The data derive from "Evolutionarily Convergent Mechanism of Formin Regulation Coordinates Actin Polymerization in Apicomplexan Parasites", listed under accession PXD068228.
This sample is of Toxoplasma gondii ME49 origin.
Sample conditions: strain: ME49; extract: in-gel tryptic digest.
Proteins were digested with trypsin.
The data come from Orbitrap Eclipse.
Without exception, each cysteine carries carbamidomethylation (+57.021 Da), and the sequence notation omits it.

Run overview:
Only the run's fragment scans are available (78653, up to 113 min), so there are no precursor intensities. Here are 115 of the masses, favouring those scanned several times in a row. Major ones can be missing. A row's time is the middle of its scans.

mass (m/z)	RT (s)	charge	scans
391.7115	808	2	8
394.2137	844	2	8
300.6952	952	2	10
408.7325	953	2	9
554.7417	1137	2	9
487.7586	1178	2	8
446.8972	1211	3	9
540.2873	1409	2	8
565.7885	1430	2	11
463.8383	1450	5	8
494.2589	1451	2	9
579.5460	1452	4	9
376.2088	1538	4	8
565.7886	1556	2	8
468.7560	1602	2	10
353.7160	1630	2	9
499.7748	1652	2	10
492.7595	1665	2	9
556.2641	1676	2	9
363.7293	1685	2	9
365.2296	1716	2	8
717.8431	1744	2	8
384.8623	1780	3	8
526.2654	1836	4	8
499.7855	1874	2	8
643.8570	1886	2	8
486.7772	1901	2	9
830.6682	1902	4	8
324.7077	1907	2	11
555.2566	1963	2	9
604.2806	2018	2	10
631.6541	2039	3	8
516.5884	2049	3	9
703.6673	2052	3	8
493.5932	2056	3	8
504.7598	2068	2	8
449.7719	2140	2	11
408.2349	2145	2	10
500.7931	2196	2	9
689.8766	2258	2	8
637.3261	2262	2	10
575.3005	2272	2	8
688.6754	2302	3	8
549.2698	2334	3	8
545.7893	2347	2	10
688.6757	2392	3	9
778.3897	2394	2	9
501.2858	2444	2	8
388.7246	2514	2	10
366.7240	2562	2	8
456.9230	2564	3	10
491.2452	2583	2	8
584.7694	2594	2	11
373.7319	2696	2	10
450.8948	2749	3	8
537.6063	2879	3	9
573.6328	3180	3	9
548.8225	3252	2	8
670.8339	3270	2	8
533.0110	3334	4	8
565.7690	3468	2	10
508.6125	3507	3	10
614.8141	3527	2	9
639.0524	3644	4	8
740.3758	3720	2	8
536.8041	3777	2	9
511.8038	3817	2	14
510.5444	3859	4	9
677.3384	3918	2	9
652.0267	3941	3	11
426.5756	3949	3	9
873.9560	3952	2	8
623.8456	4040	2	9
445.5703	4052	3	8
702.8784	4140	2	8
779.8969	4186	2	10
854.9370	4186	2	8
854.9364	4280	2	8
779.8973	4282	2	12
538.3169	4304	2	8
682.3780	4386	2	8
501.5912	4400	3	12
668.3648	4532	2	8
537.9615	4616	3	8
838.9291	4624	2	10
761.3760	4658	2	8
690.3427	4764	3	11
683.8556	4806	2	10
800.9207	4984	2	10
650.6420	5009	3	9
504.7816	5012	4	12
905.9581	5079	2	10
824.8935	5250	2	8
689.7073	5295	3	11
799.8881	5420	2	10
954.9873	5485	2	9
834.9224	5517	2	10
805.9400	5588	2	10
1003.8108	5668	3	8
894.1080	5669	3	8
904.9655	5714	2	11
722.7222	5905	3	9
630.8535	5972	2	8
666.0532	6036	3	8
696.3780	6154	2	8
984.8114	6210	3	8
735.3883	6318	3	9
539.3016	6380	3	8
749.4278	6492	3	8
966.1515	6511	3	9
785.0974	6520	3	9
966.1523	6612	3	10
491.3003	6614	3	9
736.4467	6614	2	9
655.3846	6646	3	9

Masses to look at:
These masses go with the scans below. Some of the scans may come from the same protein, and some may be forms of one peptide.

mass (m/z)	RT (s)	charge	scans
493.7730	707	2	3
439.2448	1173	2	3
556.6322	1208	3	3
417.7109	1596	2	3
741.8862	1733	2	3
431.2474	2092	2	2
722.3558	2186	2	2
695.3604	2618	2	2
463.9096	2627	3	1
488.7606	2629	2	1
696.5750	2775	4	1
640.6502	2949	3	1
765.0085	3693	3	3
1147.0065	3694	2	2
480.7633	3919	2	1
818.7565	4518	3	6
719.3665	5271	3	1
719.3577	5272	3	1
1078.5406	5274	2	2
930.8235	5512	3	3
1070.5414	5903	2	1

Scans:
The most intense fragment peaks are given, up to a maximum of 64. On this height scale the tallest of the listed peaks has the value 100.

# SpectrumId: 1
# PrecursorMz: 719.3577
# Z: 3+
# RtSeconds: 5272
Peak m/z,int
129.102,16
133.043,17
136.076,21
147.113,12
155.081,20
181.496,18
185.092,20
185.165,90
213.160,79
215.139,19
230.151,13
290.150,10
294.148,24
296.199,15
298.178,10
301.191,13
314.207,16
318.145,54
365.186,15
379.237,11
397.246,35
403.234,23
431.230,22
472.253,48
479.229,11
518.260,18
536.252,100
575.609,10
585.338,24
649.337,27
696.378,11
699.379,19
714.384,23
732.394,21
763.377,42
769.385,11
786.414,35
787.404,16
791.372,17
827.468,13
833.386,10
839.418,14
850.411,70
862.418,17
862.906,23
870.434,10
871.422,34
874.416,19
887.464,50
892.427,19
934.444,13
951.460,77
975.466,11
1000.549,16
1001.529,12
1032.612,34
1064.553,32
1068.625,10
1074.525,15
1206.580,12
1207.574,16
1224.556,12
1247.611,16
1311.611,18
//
Potential peptides:
1. VLTTPGYLSCLTSNLGNAM[+15.9949]K | 90%
Protein: Helicase associated domain (Ha2) protein (TGME49_318440, A0A125YMN8)
Assignments: y1-H2O 129.10 | imm(C(cam)) 133.04 | imm(Y) 136.08 | y1 147.11 | internal-PG 155.08 | a2 185.17 | b2 213.16 | internal-LT 215.14 | y2-CH4SO 230.15 | y2 294.15 | b3-H2O 296.20 | b3 314.21 | internal-PGY 318.15 | y3 365.19 | b4-H2O 397.25 | internal-PGYL 431.23 | y5-CH4SO 472.25 | y4 479.23 | internal-PGYLS 518.26 | y5 536.25 | y6-CH4SO 585.34 | y6 649.34 | y7-CH4SO 699.38 | b7-H2O 714.38 | b7 732.39 | y7 763.38 | y8-CH4SO 786.41 | b8-H2O 827.47 | y8-NH3 833.39 | y16-CH4SO(2+) 839.42 | y8 850.41 | y16-H2O(2+) 862.42 | y16-NH3(2+) 862.91 | y16(2+) 871.42 | y9-CH4SO 887.46 | y9-NH3 934.44 | y9 951.46 | y10-CH4SO 1000.55 | y10 1064.55 | b10-H2O 1074.53 | y11-H2O 1206.58 | y11-H2O iso1 1207.57 | y11 1224.56 | y12-CH4SO 1247.61 | y12 1311.61

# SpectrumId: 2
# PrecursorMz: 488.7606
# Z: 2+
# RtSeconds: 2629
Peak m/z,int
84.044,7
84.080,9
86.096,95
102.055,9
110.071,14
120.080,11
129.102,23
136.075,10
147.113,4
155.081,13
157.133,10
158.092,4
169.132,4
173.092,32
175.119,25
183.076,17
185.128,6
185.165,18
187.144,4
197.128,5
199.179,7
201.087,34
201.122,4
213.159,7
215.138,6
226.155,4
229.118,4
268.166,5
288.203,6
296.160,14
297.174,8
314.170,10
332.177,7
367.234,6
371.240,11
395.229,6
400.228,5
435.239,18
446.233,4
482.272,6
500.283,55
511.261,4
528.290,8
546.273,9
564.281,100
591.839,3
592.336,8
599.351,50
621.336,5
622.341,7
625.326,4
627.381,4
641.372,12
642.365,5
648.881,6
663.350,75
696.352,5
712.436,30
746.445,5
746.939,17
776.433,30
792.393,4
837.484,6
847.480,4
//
Potential peptides:
1. EALVEM[+15.9949]LR | 99%
Protein: Helicase associated domain (Ha2) protein (TGME49_318440, A0A125YMN8)
Assignments: imm(E-H2O) 84.04 | imm(L/I) 86.10 | a1 102.06 | internal-AL-CO 157.13 | y1-NH3 158.09 | a2 173.09 | y1 175.12 | b2-H2O 183.08 | internal-AL 185.13 | internal-LV-CO 185.17 | b2 201.09 | internal-VE-CO 201.12 | internal-LV 213.16 | internal-VE 229.12 | y2 288.20 | b3-H2O 296.16 | b3 314.17 | y5(2+) 332.18 | y3-CH4SO 371.24 | b4-H2O 395.23 | y3 435.24 | y4-CH4SO 500.28 | y4-H2O 546.27 | y4 564.28 | y5-CH4SO 599.35 | y5 663.35 | y6-CH4SO 712.44 | y6 776.43

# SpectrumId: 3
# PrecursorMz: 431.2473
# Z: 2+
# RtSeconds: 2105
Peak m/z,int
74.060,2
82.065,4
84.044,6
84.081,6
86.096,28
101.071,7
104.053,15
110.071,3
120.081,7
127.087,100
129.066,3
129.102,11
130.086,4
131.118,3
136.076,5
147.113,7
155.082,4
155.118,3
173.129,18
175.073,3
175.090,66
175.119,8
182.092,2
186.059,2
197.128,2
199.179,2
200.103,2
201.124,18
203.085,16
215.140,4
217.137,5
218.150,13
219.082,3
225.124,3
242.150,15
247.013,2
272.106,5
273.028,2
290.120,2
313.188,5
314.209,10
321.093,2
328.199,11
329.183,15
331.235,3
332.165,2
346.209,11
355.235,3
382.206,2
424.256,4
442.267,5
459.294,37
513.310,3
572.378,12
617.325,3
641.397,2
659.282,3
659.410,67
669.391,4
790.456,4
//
Potential peptides:
1. AMSILQAK | 99%
Protein: Helicase associated domain (Ha2) protein (TGME49_318440, A0A125YMN8)
Assignments: imm(Q-NH3) 84.04 | imm(K-NH3) 84.08 | imm(L/I) 86.10 | imm(Q) 101.07 | imm(M) 104.05 | y1-H2O 129.10 | y1-NH3 130.09 | y1 147.11 | a2 175.09 | internal-QA 200.10 | y2-NH3 201.12 | b2 203.09 | y2 218.15 | internal-MS 219.08 | internal-LQ 242.15 | b3-H2O 272.11 | b3 290.12 | internal-LQA 313.19 | internal-SIL 314.21 | y3-H2O 328.20 | y3-NH3 329.18 | internal-MSI 332.17 | y3 346.21 | internal-ILQ 355.24 | y4-NH3 442.27 | y4 459.29 | y5 572.38 | y6-H2O 641.40 | y6 659.41 | y7 790.46

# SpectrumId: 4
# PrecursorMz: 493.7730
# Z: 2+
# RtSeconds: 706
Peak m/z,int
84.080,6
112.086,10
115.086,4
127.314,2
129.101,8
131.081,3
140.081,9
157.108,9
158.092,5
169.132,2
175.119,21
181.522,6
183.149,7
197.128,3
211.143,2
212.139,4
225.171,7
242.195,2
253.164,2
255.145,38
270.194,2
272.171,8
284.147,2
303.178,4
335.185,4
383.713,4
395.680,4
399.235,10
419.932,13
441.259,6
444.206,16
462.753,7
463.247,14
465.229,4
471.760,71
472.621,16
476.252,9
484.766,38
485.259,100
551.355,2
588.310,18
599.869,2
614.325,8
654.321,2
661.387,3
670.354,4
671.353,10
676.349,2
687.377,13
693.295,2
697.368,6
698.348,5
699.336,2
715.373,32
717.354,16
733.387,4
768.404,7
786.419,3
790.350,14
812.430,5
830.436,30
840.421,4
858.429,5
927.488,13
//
Potential peptides:
1. RIEGTGTPR | 99%
Protein: Helicase associated domain (Ha2) protein (TGME49_318440, A0A125YMN8)
Assignments: imm(R-NH3) 112.09 | y1-H2O 157.11 | y1-NH3 158.09 | y1 175.12 | a2 242.20 | b2-NH3 253.16 | y2-NH3 255.15 | b2 270.19 | y2 272.17 | b3 399.24 | parent-H2O(2+) 484.77 | parent-NH3(2+) 485.26 | y6 588.31 | b6 614.33 | a7 687.38 | b7-H2O 697.37 | b7-NH3 698.35 | y7-H2O 699.34 | b7 715.37 | y7 717.35 | b8 812.43 | y8 830.44

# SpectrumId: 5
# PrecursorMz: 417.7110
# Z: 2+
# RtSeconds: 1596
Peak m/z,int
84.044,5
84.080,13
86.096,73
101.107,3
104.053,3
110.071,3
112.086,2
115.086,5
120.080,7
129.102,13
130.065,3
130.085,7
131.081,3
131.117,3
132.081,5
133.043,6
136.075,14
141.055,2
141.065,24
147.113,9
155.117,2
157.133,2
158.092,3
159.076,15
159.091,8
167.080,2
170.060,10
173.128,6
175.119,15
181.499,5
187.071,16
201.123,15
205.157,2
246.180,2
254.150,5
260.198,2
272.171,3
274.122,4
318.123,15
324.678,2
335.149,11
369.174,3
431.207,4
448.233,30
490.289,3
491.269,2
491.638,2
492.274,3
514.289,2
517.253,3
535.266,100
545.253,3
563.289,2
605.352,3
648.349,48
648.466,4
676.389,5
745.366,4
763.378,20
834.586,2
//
Potential peptides:
1. ADLSLCR | 99%
Protein: Helicase associated domain (Ha2) protein (TGME49_318440, A0A125YMN8)
Assignments: imm(L/I) 86.10 | imm(R-NH3) 112.09 | imm(C(cam)) 133.04 | y1-NH3 158.09 | a2 159.08 | internal-LS-CO 173.13 | y1 175.12 | b2 187.07 | internal-LS 201.12 | internal-LC 274.12 | y2-NH3 318.12 | y5(2+) 324.68 | y2 335.15 | b4-H2O 369.17 | y3-NH3 431.21 | y3 448.23 | y4-H2O 517.25 | y4 535.27 | y5 648.35 | y6-H2O 745.37 | y6 763.38

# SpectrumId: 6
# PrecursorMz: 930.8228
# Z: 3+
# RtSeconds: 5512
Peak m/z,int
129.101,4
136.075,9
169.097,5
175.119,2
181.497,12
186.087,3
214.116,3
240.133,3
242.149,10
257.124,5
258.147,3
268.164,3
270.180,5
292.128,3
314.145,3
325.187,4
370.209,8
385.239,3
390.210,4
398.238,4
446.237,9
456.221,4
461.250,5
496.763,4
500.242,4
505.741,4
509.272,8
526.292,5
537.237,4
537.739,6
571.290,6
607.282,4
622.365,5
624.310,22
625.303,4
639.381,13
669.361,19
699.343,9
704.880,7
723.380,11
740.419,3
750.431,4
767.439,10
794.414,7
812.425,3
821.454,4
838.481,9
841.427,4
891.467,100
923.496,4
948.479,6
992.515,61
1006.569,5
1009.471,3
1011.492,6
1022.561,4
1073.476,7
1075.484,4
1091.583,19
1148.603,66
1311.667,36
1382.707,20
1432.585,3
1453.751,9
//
Potential peptides:
1. GVLQQLGAASVGANAAAYGVTPAVYASQR | 99%
Protein: Helicase associated domain (Ha2) protein (TGME49_318440, A0A125YMN8)
Assignments: a2 129.10 | imm(Y) 136.08 | internal-PA 169.10 | y1 175.12 | internal-AN 186.09 | internal-AAA 214.12 | internal-ASV-H2O 240.13 | internal-LQ 242.15 | internal-QQ 257.12 | internal-ASV 258.15 | internal-PAV 268.16 | b3 270.18 | internal-AYG 292.13 | internal-GANA 314.15 | internal-LQQ 370.21 | y3 390.21 | b4 398.24 | y8(2+) 446.24 | y4 461.25 | y9(2+) 496.76 | b5-NH3 509.27 | b5 526.29 | y5-NH3 607.28 | y5 624.31 | b6 639.38 | y6 723.38 | b8 767.44 | y7 794.41 | b9-NH3 821.45 | b9 838.48 | y8 891.47 | y9 992.52 | b11-H2O 1006.57 | y10 1091.58 | y11 1148.60 | y12 1311.67 | y13 1382.71 | y14 1453.75

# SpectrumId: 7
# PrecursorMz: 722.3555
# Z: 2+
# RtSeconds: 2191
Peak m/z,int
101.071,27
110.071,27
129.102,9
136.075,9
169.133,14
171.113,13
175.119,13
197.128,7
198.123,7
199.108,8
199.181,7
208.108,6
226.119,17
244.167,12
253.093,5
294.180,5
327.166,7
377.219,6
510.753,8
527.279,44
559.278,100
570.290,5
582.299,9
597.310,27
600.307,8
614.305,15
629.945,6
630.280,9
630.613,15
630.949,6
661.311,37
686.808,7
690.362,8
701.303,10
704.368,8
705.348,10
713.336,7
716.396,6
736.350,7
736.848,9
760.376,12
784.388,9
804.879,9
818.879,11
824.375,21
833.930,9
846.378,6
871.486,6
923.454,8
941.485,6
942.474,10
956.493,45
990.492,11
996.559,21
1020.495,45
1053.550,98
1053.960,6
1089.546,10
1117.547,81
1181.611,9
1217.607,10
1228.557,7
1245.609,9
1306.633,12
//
Potential peptides:
1. TPQPPVYPM[+15.9949]NAGR | 99%
Protein: Helicase associated domain (Ha2) protein (TGME49_318440, A0A125YMN8)
Assignments: imm(Q) 101.07 | imm(Y) 136.08 | a2 171.11 | y1 175.12 | b2 199.11 | internal-PPV 294.18 | b3 327.17 | y9(2+) 510.75 | y10-CH4SO(2+) 527.28 | y10(2+) 559.28 | y6-CH4SO 597.31 | y6 661.31 | parent-CH4SO(2+) 690.36 | y7-CH4SO 760.38 | y7 824.38 | y8 923.45 | y9-CH4SO 956.49 | y9 1020.50 | y10-CH4SO 1053.55 | y10 1117.55 | y11-CH4SO 1181.61 | y11 1245.61

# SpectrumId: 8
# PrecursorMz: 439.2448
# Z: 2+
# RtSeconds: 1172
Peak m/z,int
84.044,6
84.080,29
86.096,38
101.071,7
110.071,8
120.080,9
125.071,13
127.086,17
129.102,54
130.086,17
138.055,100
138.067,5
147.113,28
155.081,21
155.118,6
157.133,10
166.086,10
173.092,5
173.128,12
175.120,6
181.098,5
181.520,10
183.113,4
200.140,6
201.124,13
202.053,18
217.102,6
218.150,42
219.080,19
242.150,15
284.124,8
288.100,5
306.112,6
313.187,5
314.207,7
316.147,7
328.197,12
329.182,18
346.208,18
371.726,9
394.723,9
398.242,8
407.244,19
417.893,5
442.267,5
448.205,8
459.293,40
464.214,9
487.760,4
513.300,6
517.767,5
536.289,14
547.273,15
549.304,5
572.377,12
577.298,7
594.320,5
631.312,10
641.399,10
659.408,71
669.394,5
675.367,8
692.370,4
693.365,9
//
Relative to scan 3, this peptide measures about 16.00 Da heavier. Recurring here: that scan's y1, y2, y3, y4, y5 and y6. Shifted by that mass: that scan's b2 to 219.08, b3 to 306.11.
Potential peptides:
1. AM[+15.9949]SILQAK | 99%
Protein: Helicase associated domain (Ha2) protein (TGME49_318440, A0A125YMN8)
Assignments: imm(Q-NH3) 84.04 | imm(K-NH3) 84.08 | imm(L/I) 86.10 | imm(Q) 101.07 | y1-H2O 129.10 | y1-NH3 130.09 | y1 147.11 | b2-CH4SO 155.08 | y2-H2O 200.14 | y2-NH3 201.12 | y2 218.15 | b2 219.08 | b3-H2O 288.10 | b3 306.11 | internal-LQA 313.19 | internal-SIL 314.21 | y3-H2O 328.20 | y3-NH3 329.18 | y3 346.21 | y7-H2O(2+) 394.72 | parent-CH4SO(2+) 407.24 | y4-NH3 442.27 | y4 459.29 | y5 572.38 | y6-H2O 641.40 | y6 659.41

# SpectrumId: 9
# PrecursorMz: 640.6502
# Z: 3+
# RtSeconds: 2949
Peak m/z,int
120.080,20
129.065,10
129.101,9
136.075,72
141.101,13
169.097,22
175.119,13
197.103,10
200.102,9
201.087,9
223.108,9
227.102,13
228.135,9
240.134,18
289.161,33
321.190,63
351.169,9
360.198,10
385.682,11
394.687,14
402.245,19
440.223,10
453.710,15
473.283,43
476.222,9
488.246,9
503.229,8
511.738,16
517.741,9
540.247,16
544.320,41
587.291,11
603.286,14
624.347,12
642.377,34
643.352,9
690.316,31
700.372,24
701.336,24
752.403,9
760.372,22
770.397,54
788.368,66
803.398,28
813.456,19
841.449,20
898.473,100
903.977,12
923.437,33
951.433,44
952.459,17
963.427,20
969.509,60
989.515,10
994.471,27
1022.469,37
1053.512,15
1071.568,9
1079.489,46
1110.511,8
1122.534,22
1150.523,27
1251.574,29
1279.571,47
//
Potential peptides:
1. GRPEFNSYAGAEPAAIGGR | 99%
Protein: Helicase associated domain (Ha2) protein (TGME49_318440, A0A125YMN8)
Assignments: imm(F) 120.08 | internal-AG 129.07 | imm(Y) 136.08 | internal-PA-CO 141.10 | internal-PA 169.10 | y1 175.12 | b2-NH3 197.10 | internal-AGA 200.10 | internal-AE 201.09 | internal-PE 227.10 | internal-IGG 228.14 | internal-PAA 240.13 | y3 289.16 | y7(2+) 321.19 | b6(2+) 351.17 | b7-H2O(2+) 385.68 | b7(2+) 394.69 | y4 402.25 | b4 440.22 | y5 473.28 | b8(2+) 476.22 | b9-NH3(2+) 503.23 | b9(2+) 511.74 | b10(2+) 540.25 | y6 544.32 | b5 587.29 | y7-NH3 624.35 | b6 701.34 | y8-H2O 752.40 | a7 760.37 | b7 788.37 | y9 841.45 | y10 898.47 | a8 923.44 | b8 951.43 | y11 969.51 | a9 994.47 | b9 1022.47 | b10 1079.49 | a11 1122.53 | b11 1150.52 | a12 1251.57 | b12 1279.57

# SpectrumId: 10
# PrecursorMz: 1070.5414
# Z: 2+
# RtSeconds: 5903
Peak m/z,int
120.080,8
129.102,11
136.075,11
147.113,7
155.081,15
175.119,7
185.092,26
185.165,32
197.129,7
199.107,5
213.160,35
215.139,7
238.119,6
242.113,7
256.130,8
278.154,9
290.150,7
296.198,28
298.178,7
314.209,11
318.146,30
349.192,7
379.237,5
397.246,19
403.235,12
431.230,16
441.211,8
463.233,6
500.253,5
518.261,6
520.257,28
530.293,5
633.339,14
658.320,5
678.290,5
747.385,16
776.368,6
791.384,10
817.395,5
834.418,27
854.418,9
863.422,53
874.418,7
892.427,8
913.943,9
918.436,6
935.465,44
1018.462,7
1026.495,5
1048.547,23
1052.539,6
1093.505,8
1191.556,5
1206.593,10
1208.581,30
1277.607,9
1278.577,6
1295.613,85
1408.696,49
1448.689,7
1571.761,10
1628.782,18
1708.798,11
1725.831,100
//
Relative to scan 1, this peptide measures about 15.98 Da lighter. Shared peaks include that scan's b2, b3 and y1. Shifted by that mass: that scan's y5 to 520.26, y6 to 633.34, y7 to 747.39, y8 to 834.42, y9 to 935.47.
Potential peptides:
1. VLTTPGYLSCLTSNLGNAMK | 99%
Protein: Helicase associated domain (Ha2) protein (TGME49_318440, A0A125YMN8)
Assignments: y1-H2O 129.10 | imm(Y) 136.08 | y1 147.11 | internal-PG 155.08 | a2 185.17 | internal-LT-H2O 197.13 | internal-TP 199.11 | b2 213.16 | internal-LT 215.14 | internal-TPG-H2O 238.12 | internal-TPG 256.13 | y2 278.15 | b3-H2O 296.20 | b3 314.21 | internal-PGY 318.15 | y3 349.19 | b4-H2O 397.25 | internal-PGYL 431.23 | y4 463.23 | internal-PGYLS 518.26 | y5 520.26 | y6 633.34 | internal-PGYLSC 678.29 | y7 747.39 | y8-NH3 817.40 | y8 834.42 | y16-H2O(2+) 854.42 | y16(2+) 863.42 | y17(2+) 913.94 | y9-NH3 918.44 | y9 935.47 | y10 1048.55 | y11-NH3 1191.56 | y11 1208.58 | y12-H2O 1277.61 | y12-NH3 1278.58 | y12 1295.61 | y13 1408.70 | y14 1571.76 | y15 1628.78 | y16-NH3 1708.80 | y16 1725.83

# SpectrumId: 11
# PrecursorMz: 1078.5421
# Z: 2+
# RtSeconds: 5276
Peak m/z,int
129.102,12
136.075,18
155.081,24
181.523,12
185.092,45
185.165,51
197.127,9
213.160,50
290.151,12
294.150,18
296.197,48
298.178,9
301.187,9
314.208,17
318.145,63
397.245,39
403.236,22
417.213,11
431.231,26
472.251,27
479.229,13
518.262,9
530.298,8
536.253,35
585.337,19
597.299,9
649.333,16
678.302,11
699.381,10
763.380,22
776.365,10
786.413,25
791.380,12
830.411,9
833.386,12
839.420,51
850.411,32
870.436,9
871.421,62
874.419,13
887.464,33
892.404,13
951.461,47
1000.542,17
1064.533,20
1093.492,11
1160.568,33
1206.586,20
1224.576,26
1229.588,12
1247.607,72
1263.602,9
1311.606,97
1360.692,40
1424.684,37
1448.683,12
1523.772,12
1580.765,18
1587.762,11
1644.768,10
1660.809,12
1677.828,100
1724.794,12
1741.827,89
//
Same neutral mass as scan 1, in a different charge state and at about the same time. Shared peaks include that scan's y6, y7, y8, y9, y10, y11, y12 and y16(2+).
Potential peptides:
1. VLTTPGYLSCLTSNLGNAM[+15.9949]K | 99%
Protein: Helicase associated domain (Ha2) protein (TGME49_318440, A0A125YMN8)
Assignments: y1-H2O 129.10 | imm(Y) 136.08 | internal-PG 155.08 | a2 185.17 | b2 213.16 | y2 294.15 | b3-H2O 296.20 | y3-CH4SO 301.19 | b3 314.21 | internal-PGY 318.15 | b4-H2O 397.25 | internal-PGYL 431.23 | y5-CH4SO 472.25 | y4 479.23 | internal-PGYLS 518.26 | y5 536.25 | y6-CH4SO 585.34 | y6 649.33 | y7-CH4SO 699.38 | y7 763.38 | y8-CH4SO 786.41 | y8-NH3 833.39 | y16-CH4SO(2+) 839.42 | y8 850.41 | y16(2+) 871.42 | y9-CH4SO 887.46 | y9 951.46 | y10-CH4SO 1000.54 | y10 1064.53 | y11-CH4SO 1160.57 | y11 1224.58 | y12-CH4SO 1247.61 | y12 1311.61 | y13-CH4SO 1360.69 | y13 1424.68 | y14 1587.76 | y15 1644.77 | b16-NH3 1660.81 | b16 1677.83 | y16-NH3 1724.79 | y16 1741.83

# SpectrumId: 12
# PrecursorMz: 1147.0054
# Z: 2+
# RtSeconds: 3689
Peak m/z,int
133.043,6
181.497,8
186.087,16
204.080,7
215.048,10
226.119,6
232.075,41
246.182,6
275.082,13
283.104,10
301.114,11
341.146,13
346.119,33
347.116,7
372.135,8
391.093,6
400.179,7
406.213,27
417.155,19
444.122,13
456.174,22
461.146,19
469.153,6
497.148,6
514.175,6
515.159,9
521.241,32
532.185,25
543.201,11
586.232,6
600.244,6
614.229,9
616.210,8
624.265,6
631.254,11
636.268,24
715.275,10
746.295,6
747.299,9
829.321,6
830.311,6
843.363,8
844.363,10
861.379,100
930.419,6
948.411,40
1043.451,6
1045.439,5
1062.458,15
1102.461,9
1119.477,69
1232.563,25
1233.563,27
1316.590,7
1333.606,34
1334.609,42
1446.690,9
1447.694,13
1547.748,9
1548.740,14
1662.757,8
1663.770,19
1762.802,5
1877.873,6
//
Potential peptides:
1. ACNADVDTLTLGNSPQDDCVK | 99%
Protein: Helicase associated domain (Ha2) protein (TGME49_318440, A0A125YMN8)
Assignments: imm(C(cam)) 133.04 | internal-NA 186.09 | a2 204.08 | internal-PQ 226.12 | b2 232.08 | y2 246.18 | internal-CN 275.08 | internal-NAD 301.11 | internal-PQD 341.15 | b3 346.12 | internal-DDC 391.09 | y3 406.21 | b4 417.16 | internal-PQDD 456.17 | internal-CNAD 461.15 | b5-H2O 514.18 | b5-NH3 515.16 | y4 521.24 | b5 532.19 | b6-NH3 614.23 | b6 631.25 | y5 636.27 | internal-PQDDCV 715.28 | y6-NH3 747.30 | b8-H2O 829.32 | y7-H2O 843.36 | y7 861.38 | y17-NH3(2+) 930.42 | y8 948.41 | b10-H2O 1043.45 | y9-NH3 1045.44 | y9 1062.46 | y10-NH3 1102.46 | y10 1119.48 | y11 1232.56 | y11 iso1 1233.56 | y12-NH3 1316.59 | y12 1333.61 | y12 iso1 1334.61 | y13 1446.69 | y13 iso1 1447.69 | y14 1547.75 | y14 iso1 1548.74 | y15 1662.76

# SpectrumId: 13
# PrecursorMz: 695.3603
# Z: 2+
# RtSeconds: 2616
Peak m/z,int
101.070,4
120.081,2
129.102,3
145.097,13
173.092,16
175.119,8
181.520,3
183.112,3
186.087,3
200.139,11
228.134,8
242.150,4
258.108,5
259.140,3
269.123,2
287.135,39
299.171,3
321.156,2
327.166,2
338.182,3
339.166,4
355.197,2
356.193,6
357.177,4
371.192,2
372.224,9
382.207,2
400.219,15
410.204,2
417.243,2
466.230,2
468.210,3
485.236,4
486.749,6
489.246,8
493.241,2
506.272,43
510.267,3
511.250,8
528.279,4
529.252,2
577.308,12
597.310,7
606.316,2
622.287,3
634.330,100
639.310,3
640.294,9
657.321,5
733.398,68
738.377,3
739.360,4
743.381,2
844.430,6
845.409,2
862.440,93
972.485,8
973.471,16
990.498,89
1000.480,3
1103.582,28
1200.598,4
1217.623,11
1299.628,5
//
Potential peptides:
1. TANLQEVGAPAYR | 99%
Protein: Helicase associated domain (Ha2) protein (TGME49_318440, A0A125YMN8)
Assignments: imm(Q) 101.07 | a2 145.10 | b2 173.09 | y1 175.12 | internal-AN 186.09 | internal-NL-CO 200.14 | internal-NL 228.13 | internal-LQ 242.15 | internal-QE 258.11 | a3 259.14 | b3-H2O 269.12 | b3 287.14 | internal-ANL 299.17 | y2-NH3 321.16 | y2 338.18 | internal-QEV-H2O 339.17 | internal-NLQ 356.19 | internal-QEV 357.18 | internal-LQE 371.19 | a4 372.22 | b4-H2O 382.21 | b4 400.22 | internal-NLQE 485.24 | y9-H2O(2+) 486.75 | y4-NH3 489.25 | y4 506.27 | b5-H2O 510.27 | b5-NH3 511.25 | b5 528.28 | y5 577.31 | y6 634.33 | b6-H2O 639.31 | b6-NH3 640.29 | b6 657.32 | y7 733.40 | b7-H2O 738.38 | b7-NH3 739.36 | y8-H2O 844.43 | y8-NH3 845.41 | y8 862.44 | y9-H2O 972.49 | y9-NH3 973.47 | y9 990.50 | y10 1103.58 | y11-NH3 1200.60 | y11 1217.62

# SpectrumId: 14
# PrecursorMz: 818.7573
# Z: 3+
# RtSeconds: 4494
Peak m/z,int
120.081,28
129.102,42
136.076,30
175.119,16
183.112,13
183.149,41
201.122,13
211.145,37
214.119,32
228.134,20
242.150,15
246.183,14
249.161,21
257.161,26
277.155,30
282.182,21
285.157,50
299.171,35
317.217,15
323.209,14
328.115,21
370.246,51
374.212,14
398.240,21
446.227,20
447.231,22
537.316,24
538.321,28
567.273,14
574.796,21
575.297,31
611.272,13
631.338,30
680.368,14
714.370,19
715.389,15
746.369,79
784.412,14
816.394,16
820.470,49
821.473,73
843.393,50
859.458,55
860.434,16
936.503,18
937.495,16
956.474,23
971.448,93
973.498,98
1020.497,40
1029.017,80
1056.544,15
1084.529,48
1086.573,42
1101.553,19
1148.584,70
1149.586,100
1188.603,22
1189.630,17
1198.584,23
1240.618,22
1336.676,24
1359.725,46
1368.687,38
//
Potential peptides:
1. GVGALPPKDEFEQINIDENAAVK | 99%
Protein: Helicase associated domain (Ha2) protein (TGME49_318440, A0A125YMN8)
Assignments: imm(F) 120.08 | a2 129.10 | b3 214.12 | internal-VGA 228.13 | internal-GAL 242.15 | y2 246.18 | a4 257.16 | internal-ALP 282.18 | b4 285.16 | y3 317.22 | internal-PPK 323.21 | y4-H2O 370.25 | b5 398.24 | y6 631.34 | y7 746.37 | y8 859.46 | y9-NH3 956.47 | y9 973.50 | y18-NH3(2+) 1020.50 | y18(2+) 1029.02 | y10 1086.57 | y21(2+) 1149.59 | b12 1240.62 | b13 1368.69

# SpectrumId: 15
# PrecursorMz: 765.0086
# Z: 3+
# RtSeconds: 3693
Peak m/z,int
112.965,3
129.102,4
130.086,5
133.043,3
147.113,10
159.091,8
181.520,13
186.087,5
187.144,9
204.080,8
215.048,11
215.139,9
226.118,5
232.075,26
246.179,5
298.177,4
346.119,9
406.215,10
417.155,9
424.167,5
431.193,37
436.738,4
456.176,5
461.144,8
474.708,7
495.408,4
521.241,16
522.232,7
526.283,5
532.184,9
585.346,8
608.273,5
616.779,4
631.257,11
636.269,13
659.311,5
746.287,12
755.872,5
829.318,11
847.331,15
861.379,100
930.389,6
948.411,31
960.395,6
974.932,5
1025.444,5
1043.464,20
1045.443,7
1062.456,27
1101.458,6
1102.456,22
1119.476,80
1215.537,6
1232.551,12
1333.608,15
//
Same neutral mass as scan 12, in a different charge state and at about the same time. The peaks in common include scan 12's y4, y5, y7, y8, y9, y10, y11 and y12.
Potential peptides:
1. ACNADVDTLTLGNSPQDDCVK | 99%
Protein: Helicase associated domain (Ha2) protein (TGME49_318440, A0A125YMN8)
Assignments: y1-H2O 129.10 | y1-NH3 130.09 | imm(C(cam)) 133.04 | y1 147.11 | internal-NA 186.09 | internal-TL-CO 187.14 | a2 204.08 | internal-TL 215.14 | internal-PQ 226.12 | b2 232.08 | y2 246.18 | b3 346.12 | y3 406.22 | b4 417.16 | y7(2+) 431.19 | internal-PQDD 456.18 | internal-CNAD 461.14 | y8(2+) 474.71 | y4 521.24 | b5 532.18 | y11-NH3(2+) 608.27 | y11(2+) 616.78 | b6 631.26 | y5 636.27 | b7 746.29 | b8-H2O 829.32 | b8 847.33 | y7 861.38 | y8-H2O 930.39 | y8 948.41 | y9 1062.46 | y10-H2O 1101.46 | y10-NH3 1102.46 | y10 1119.48 | y11-NH3 1215.54 | y11 1232.55 | y12 1333.61

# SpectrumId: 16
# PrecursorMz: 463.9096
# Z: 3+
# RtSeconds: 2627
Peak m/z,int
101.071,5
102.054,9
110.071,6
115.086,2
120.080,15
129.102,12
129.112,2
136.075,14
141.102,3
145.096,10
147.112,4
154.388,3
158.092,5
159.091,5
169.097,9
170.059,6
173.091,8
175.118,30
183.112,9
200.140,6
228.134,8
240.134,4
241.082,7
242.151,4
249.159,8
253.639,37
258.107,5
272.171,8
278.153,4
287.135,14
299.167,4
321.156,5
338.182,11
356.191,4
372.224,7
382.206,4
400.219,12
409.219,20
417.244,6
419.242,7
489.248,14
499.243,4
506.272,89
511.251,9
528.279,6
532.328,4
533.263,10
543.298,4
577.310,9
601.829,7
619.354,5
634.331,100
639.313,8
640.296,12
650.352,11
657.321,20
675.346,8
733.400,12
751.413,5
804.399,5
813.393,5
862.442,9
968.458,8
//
Same neutral mass as scan 13, in a different charge state and at about the same time. Recurring here: scan 13's b6, y1, y2, y4, y5, y6, y7 and y8.
Potential peptides:
1. TANLQEVGAPAYR | 99%
Protein: Helicase associated domain (Ha2) protein (TGME49_318440, A0A125YMN8)
Assignments: imm(Q) 101.07 | imm(E) 102.05 | imm(Y) 136.08 | internal-AP-CO 141.10 | a2 145.10 | y1-NH3 158.09 | internal-AP 169.10 | b2 173.09 | y1 175.12 | internal-NL-CO 200.14 | internal-NL 228.13 | internal-APA 240.13 | internal-LQ 242.15 | y4(2+) 253.64 | internal-QE 258.11 | b3 287.14 | y2-NH3 321.16 | y2 338.18 | internal-NLQ 356.19 | a4 372.22 | b4-H2O 382.21 | b4 400.22 | y3 409.22 | y4-NH3 489.25 | y4 506.27 | b5-NH3 511.25 | b5 528.28 | y5 577.31 | y6 634.33 | b6-H2O 639.31 | b6-NH3 640.30 | b6 657.32 | y7 733.40 | y8 862.44

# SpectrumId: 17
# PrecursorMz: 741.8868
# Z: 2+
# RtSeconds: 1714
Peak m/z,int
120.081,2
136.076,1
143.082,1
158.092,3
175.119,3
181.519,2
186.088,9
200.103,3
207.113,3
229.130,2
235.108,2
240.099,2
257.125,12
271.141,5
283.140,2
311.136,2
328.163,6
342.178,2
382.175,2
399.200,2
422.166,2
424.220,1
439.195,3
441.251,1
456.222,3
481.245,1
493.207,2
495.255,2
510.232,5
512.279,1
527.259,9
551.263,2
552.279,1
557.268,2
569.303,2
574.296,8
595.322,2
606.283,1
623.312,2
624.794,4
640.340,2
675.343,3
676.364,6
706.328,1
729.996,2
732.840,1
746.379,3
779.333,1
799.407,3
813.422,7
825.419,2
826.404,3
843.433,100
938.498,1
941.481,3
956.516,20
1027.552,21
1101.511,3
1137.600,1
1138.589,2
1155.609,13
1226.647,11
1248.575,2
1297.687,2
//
Potential peptides:
1. NAAAQALPATPQSSR | 99%
Protein: Helicase associated domain (Ha2) protein (TGME49_318440, A0A125YMN8)
Assignments: internal-AA 143.08 | a2 158.09 | y1 175.12 | b2 186.09 | internal-AQ 200.10 | a3 229.13 | b3-NH3 240.10 | b3 257.13 | internal-AAQ 271.14 | b4-NH3 311.14 | b4 328.16 | internal-AAAQ 342.18 | b5-NH3 439.20 | b5 456.22 | internal-PATPQ 495.26 | b6-NH3 510.23 | b6 527.26 | y5-NH3 557.27 | y11-H2O(2+) 569.30 | y5 574.30 | b7-NH3 623.31 | b7 640.34 | y6 675.34 | y7 746.38 | y8-H2O 825.42 | y8-NH3 826.40 | y8 843.43 | y9-H2O 938.50 | y9 956.52 | y10 1027.55 | y11-H2O 1137.60 | y11-NH3 1138.59 | y11 1155.61 | y12 1226.65 | y13 1297.69

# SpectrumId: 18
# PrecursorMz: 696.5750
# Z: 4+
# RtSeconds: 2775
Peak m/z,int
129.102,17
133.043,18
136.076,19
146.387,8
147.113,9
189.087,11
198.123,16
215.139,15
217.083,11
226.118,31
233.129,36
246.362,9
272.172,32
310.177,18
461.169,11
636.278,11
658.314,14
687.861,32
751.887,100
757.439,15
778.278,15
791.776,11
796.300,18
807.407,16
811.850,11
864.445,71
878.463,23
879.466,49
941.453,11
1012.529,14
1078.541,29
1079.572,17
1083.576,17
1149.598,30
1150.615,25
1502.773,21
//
Potential peptides:
1. QGYESACPYPQPQQHAQQYLHPR | 90%
Protein: Helicase associated domain (Ha2) protein (TGME49_318440, A0A125YMN8)
Assignments: imm(C(cam)) 133.04 | imm(Y) 136.08 | internal-ES-CO 189.09 | internal-PQ-CO 198.12 | internal-ES 217.08 | internal-PQ 226.12 | y2 272.17 | b4-NH3 461.17 | y12(2+) 751.89 | b7-H2O 778.28 | b7 796.30 | y13-NH3(2+) 807.41 | y14(2+) 864.45 | y8 1012.53 | y9 1149.60 | y12 1502.77

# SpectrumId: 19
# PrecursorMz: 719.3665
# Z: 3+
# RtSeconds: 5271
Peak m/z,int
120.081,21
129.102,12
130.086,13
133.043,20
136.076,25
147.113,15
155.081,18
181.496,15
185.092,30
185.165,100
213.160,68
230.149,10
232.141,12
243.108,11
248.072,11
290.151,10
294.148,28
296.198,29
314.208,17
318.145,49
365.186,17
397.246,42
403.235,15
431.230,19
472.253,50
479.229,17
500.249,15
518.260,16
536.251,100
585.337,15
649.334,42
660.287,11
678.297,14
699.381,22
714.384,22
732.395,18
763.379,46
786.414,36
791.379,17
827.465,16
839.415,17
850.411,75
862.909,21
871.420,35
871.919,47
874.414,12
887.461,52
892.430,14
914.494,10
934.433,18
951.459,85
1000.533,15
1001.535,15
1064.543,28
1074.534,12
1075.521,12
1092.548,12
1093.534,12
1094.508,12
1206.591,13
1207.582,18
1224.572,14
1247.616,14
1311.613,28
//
The same neutral mass as scan 11, in a different charge state and at about the same time. Shared peaks include scan 11's y6, y7, y8, y9, y10, y11, y12 and y16(2+).
Potential peptides:
1. VLTTPGYLSCLTSNLGNAM[+15.9949]K | 99%
Protein: Helicase associated domain (Ha2) protein (TGME49_318440, A0A125YMN8)
Assignments: y1-H2O 129.10 | y1-NH3 130.09 | imm(C(cam)) 133.04 | imm(Y) 136.08 | y1 147.11 | internal-PG 155.08 | a2 185.17 | b2 213.16 | y2-CH4SO 230.15 | internal-GNA 243.11 | internal-SC 248.07 | y2 294.15 | b3-H2O 296.20 | b3 314.21 | internal-PGY 318.15 | y3 365.19 | b4-H2O 397.25 | internal-PGYL 431.23 | y5-CH4SO 472.25 | y4 479.23 | internal-PGYLS 518.26 | y5 536.25 | y6-CH4SO 585.34 | y6 649.33 | internal-PGYLSC 678.30 | y7-CH4SO 699.38 | b7-H2O 714.38 | b7 732.40 | y7 763.38 | y8-CH4SO 786.41 | b8-H2O 827.47 | y16-CH4SO(2+) 839.42 | y8 850.41 | y16-NH3(2+) 862.91 | y16(2+) 871.42 | y16(2+) iso1 871.92 | y9-CH4SO 887.46 | b9-H2O 914.49 | y9-NH3 934.43 | y9 951.46 | y10 1064.54 | b10-H2O 1074.53 | b10 1092.55 | y11 1224.57 | y12-CH4SO 1247.62 | y12 1311.61

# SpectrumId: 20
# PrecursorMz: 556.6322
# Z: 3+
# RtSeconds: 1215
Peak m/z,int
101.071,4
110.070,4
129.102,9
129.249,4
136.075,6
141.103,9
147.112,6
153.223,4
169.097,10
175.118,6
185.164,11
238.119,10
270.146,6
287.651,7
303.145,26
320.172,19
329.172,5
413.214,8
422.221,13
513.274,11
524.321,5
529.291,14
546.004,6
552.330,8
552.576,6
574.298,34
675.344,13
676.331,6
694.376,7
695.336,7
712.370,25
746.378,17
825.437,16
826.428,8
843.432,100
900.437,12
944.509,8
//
Compared with scan 17, the neutral mass is about 185.12 Da heavier. The peaks in common include that scan's y1, y5, y6, y7 and y8. Moved by the same mass: scan 17's b4 to 513.27 (b6 here), b6 to 712.37 (b8 here).
Potential peptides:
1. GKNAAAQALPATPQSSR | 90%
Protein: Helicase associated domain (Ha2) protein (TGME49_318440, A0A125YMN8)
Assignments: imm(Q) 101.07 | b2-NH3 169.10 | y1 175.12 | internal-PAT 270.15 | y5(2+) 287.65 | y6-H2O(2+) 329.17 | y8-H2O(2+) 413.21 | y8(2+) 422.22 | b6 513.27 | y5 574.30 | y6 675.34 | b8-H2O 694.38 | b8-NH3 695.34 | b8 712.37 | y7 746.38 | y8-H2O 825.44 | y8 843.43

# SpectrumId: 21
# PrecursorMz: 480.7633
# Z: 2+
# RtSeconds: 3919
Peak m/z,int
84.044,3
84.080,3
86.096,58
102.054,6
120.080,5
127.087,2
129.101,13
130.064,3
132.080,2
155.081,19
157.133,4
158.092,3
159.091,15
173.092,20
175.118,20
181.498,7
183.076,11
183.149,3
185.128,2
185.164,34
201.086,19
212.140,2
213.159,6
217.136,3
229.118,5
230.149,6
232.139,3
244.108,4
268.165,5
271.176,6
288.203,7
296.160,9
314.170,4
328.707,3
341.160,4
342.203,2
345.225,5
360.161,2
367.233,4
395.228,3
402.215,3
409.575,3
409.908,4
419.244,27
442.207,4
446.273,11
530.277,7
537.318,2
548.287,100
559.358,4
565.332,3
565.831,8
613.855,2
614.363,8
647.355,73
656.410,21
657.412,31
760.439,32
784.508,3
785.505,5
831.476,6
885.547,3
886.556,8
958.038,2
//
Against scan 2, the neutral mass is about 15.99 Da lighter. The peaks in common include scan 2's b2, b3, y1 and y2. Shifted by that mass: that scan's y3 to 419.24, y4 to 548.29, y5 to 647.36, y6 to 760.44.
Potential peptides:
1. EALVEMLR | 99%
Protein: Helicase associated domain (Ha2) protein (TGME49_318440, A0A125YMN8)
Assignments: imm(E-H2O) 84.04 | imm(L/I) 86.10 | a1 102.05 | internal-AL-CO 157.13 | y1-NH3 158.09 | a2 173.09 | y1 175.12 | b2-H2O 183.08 | internal-AL 185.13 | internal-LV-CO 185.16 | b2 201.09 | internal-LV 213.16 | internal-VE 229.12 | y2-NH3 271.18 | y2 288.20 | b3-H2O 296.16 | b3 314.17 | internal-LVE 342.20 | internal-VEM 360.16 | b4-H2O 395.23 | y3-NH3 402.22 | y3 419.24 | y4-H2O 530.28 | y4 548.29 | y5 647.36 | y6 760.44 | y7 831.48

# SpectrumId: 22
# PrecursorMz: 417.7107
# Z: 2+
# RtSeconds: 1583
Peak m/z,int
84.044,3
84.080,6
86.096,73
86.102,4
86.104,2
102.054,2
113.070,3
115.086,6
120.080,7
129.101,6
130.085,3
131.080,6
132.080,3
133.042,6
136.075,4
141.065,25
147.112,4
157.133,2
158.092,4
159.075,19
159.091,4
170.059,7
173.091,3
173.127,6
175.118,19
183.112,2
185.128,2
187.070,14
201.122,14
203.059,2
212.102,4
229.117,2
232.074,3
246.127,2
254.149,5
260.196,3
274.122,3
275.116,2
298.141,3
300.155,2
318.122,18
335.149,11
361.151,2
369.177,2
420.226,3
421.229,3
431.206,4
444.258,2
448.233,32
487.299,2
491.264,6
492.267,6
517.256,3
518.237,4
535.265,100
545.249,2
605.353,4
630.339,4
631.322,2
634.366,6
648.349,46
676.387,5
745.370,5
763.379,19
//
Same precursor as scan 5 and at about the same time. The peaks in common include that scan's b2, y1, y2, y3, y4, y5 and y6.
Potential peptides:
1. ADLSLCR | 99%
Protein: Helicase associated domain (Ha2) protein (TGME49_318440, A0A125YMN8)
Assignments: imm(L/I) 86.10 | imm(C(cam)) 133.04 | y1-NH3 158.09 | a2 159.08 | internal-LS-CO 173.13 | y1 175.12 | internal-LS-H2O 183.11 | b2 187.07 | internal-LS 201.12 | internal-DL 229.12 | internal-LC-CO 246.13 | internal-LC 274.12 | b3 300.16 | y2-NH3 318.12 | y2 335.15 | internal-SLC 361.15 | b4-H2O 369.18 | y3-NH3 431.21 | y3 448.23 | y4-H2O 517.26 | y4-NH3 518.24 | y4 535.27 | y5-H2O 630.34 | y5-NH3 631.32 | y5 648.35 | y6-H2O 745.37 | y6 763.38

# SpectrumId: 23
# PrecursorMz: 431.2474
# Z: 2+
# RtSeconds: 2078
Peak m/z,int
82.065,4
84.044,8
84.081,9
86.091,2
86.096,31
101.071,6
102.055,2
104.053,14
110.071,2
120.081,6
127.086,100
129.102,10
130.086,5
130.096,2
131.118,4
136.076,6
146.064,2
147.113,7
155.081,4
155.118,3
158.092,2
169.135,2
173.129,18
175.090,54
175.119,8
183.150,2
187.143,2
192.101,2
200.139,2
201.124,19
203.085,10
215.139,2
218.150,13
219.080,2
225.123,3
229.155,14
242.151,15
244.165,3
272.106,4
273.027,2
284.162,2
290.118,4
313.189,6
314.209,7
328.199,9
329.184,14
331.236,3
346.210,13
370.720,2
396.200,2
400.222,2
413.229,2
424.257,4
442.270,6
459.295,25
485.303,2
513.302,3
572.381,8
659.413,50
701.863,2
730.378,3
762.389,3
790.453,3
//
Same precursor as scan 3 and at about the same time. Shared peaks include that scan's b3, y1, y2, y3, y4, y5, y6 and y7.
Potential peptides:
1. AMSILQAK | 99%
Protein: Helicase associated domain (Ha2) protein (TGME49_318440, A0A125YMN8)
Assignments: imm(Q-NH3) 84.04 | imm(K-NH3) 84.08 | imm(L/I) 86.10 | imm(Q) 101.07 | imm(M) 104.05 | y1-H2O 129.10 | y1-NH3 130.09 | y1 147.11 | a2 175.09 | y2-H2O 200.14 | y2-NH3 201.12 | b2 203.09 | y2 218.15 | internal-MS 219.08 | internal-LQ 242.15 | b3-H2O 272.11 | b3 290.12 | internal-LQA 313.19 | internal-SIL 314.21 | y3-H2O 328.20 | y3-NH3 329.18 | y3 346.21 | y4-NH3 442.27 | y4 459.30 | y5 572.38 | y6 659.41 | y7 790.45

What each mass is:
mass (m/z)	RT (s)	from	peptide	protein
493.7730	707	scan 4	RIEGTGTPR	Helicase associated domain (Ha2) protein (A0A125YMN8)
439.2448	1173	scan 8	AM[+15.9949]SILQAK	Helicase associated domain (Ha2) protein (A0A125YMN8)
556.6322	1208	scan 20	GKNAAAQALPATPQSSR	Helicase associated domain (Ha2) protein (A0A125YMN8)
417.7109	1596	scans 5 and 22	ADLSLCR	Helicase associated domain (Ha2) protein (A0A125YMN8)
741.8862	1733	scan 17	NAAAQALPATPQSSR	Helicase associated domain (Ha2) protein (A0A125YMN8)
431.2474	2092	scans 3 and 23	AMSILQAK	Helicase associated domain (Ha2) protein (A0A125YMN8)
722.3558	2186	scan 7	TPQPPVYPM[+15.9949]NAGR	Helicase associated domain (Ha2) protein (A0A125YMN8)
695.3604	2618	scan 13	TANLQEVGAPAYR	Helicase associated domain (Ha2) protein (A0A125YMN8)
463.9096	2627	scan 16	TANLQEVGAPAYR	Helicase associated domain (Ha2) protein (A0A125YMN8)
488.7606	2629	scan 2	EALVEM[+15.9949]LR	Helicase associated domain (Ha2) protein (A0A125YMN8)
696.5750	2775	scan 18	QGYESACPYPQPQQHAQQYLHPR	Helicase associated domain (Ha2) protein (A0A125YMN8)
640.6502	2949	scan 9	GRPEFNSYAGAEPAAIGGR	Helicase associated domain (Ha2) protein (A0A125YMN8)
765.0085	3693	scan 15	ACNADVDTLTLGNSPQDDCVK	Helicase associated domain (Ha2) protein (A0A125YMN8)
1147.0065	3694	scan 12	ACNADVDTLTLGNSPQDDCVK	Helicase associated domain (Ha2) protein (A0A125YMN8)
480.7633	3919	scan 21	EALVEMLR	Helicase associated domain (Ha2) protein (A0A125YMN8)
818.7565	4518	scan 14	GVGALPPKDEFEQINIDENAAVK	Helicase associated domain (Ha2) protein (A0A125YMN8)
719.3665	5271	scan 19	VLTTPGYLSCLTSNLGNAM[+15.9949]K	Helicase associated domain (Ha2) protein (A0A125YMN8)
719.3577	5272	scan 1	VLTTPGYLSCLTSNLGNAM[+15.9949]K	Helicase associated domain (Ha2) protein (A0A125YMN8)
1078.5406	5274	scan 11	VLTTPGYLSCLTSNLGNAM[+15.9949]K	Helicase associated domain (Ha2) protein (A0A125YMN8)
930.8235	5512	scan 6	GVLQQLGAASVGANAAAYGVTPAVYASQR	Helicase associated domain (Ha2) protein (A0A125YMN8)
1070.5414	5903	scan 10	VLTTPGYLSCLTSNLGNAMK	Helicase associated domain (Ha2) protein (A0A125YMN8)

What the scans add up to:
- Scans 1, 2, 3, 4, 5, 6, 7, 8, 9, 10, 11, 12, 13, 14, 15, 16, 17, 18, 19, 20, 21, 22 and 23: 14 peptides of Helicase associated domain (Ha2) protein (TGME49_318440, A0A125YMN8). These scans cover residues 1748-1826, 1857-1864, 1900-1931, 1939-1955, 1971-1979, 1982-1994 and 2049-2100 of its 2234 residues.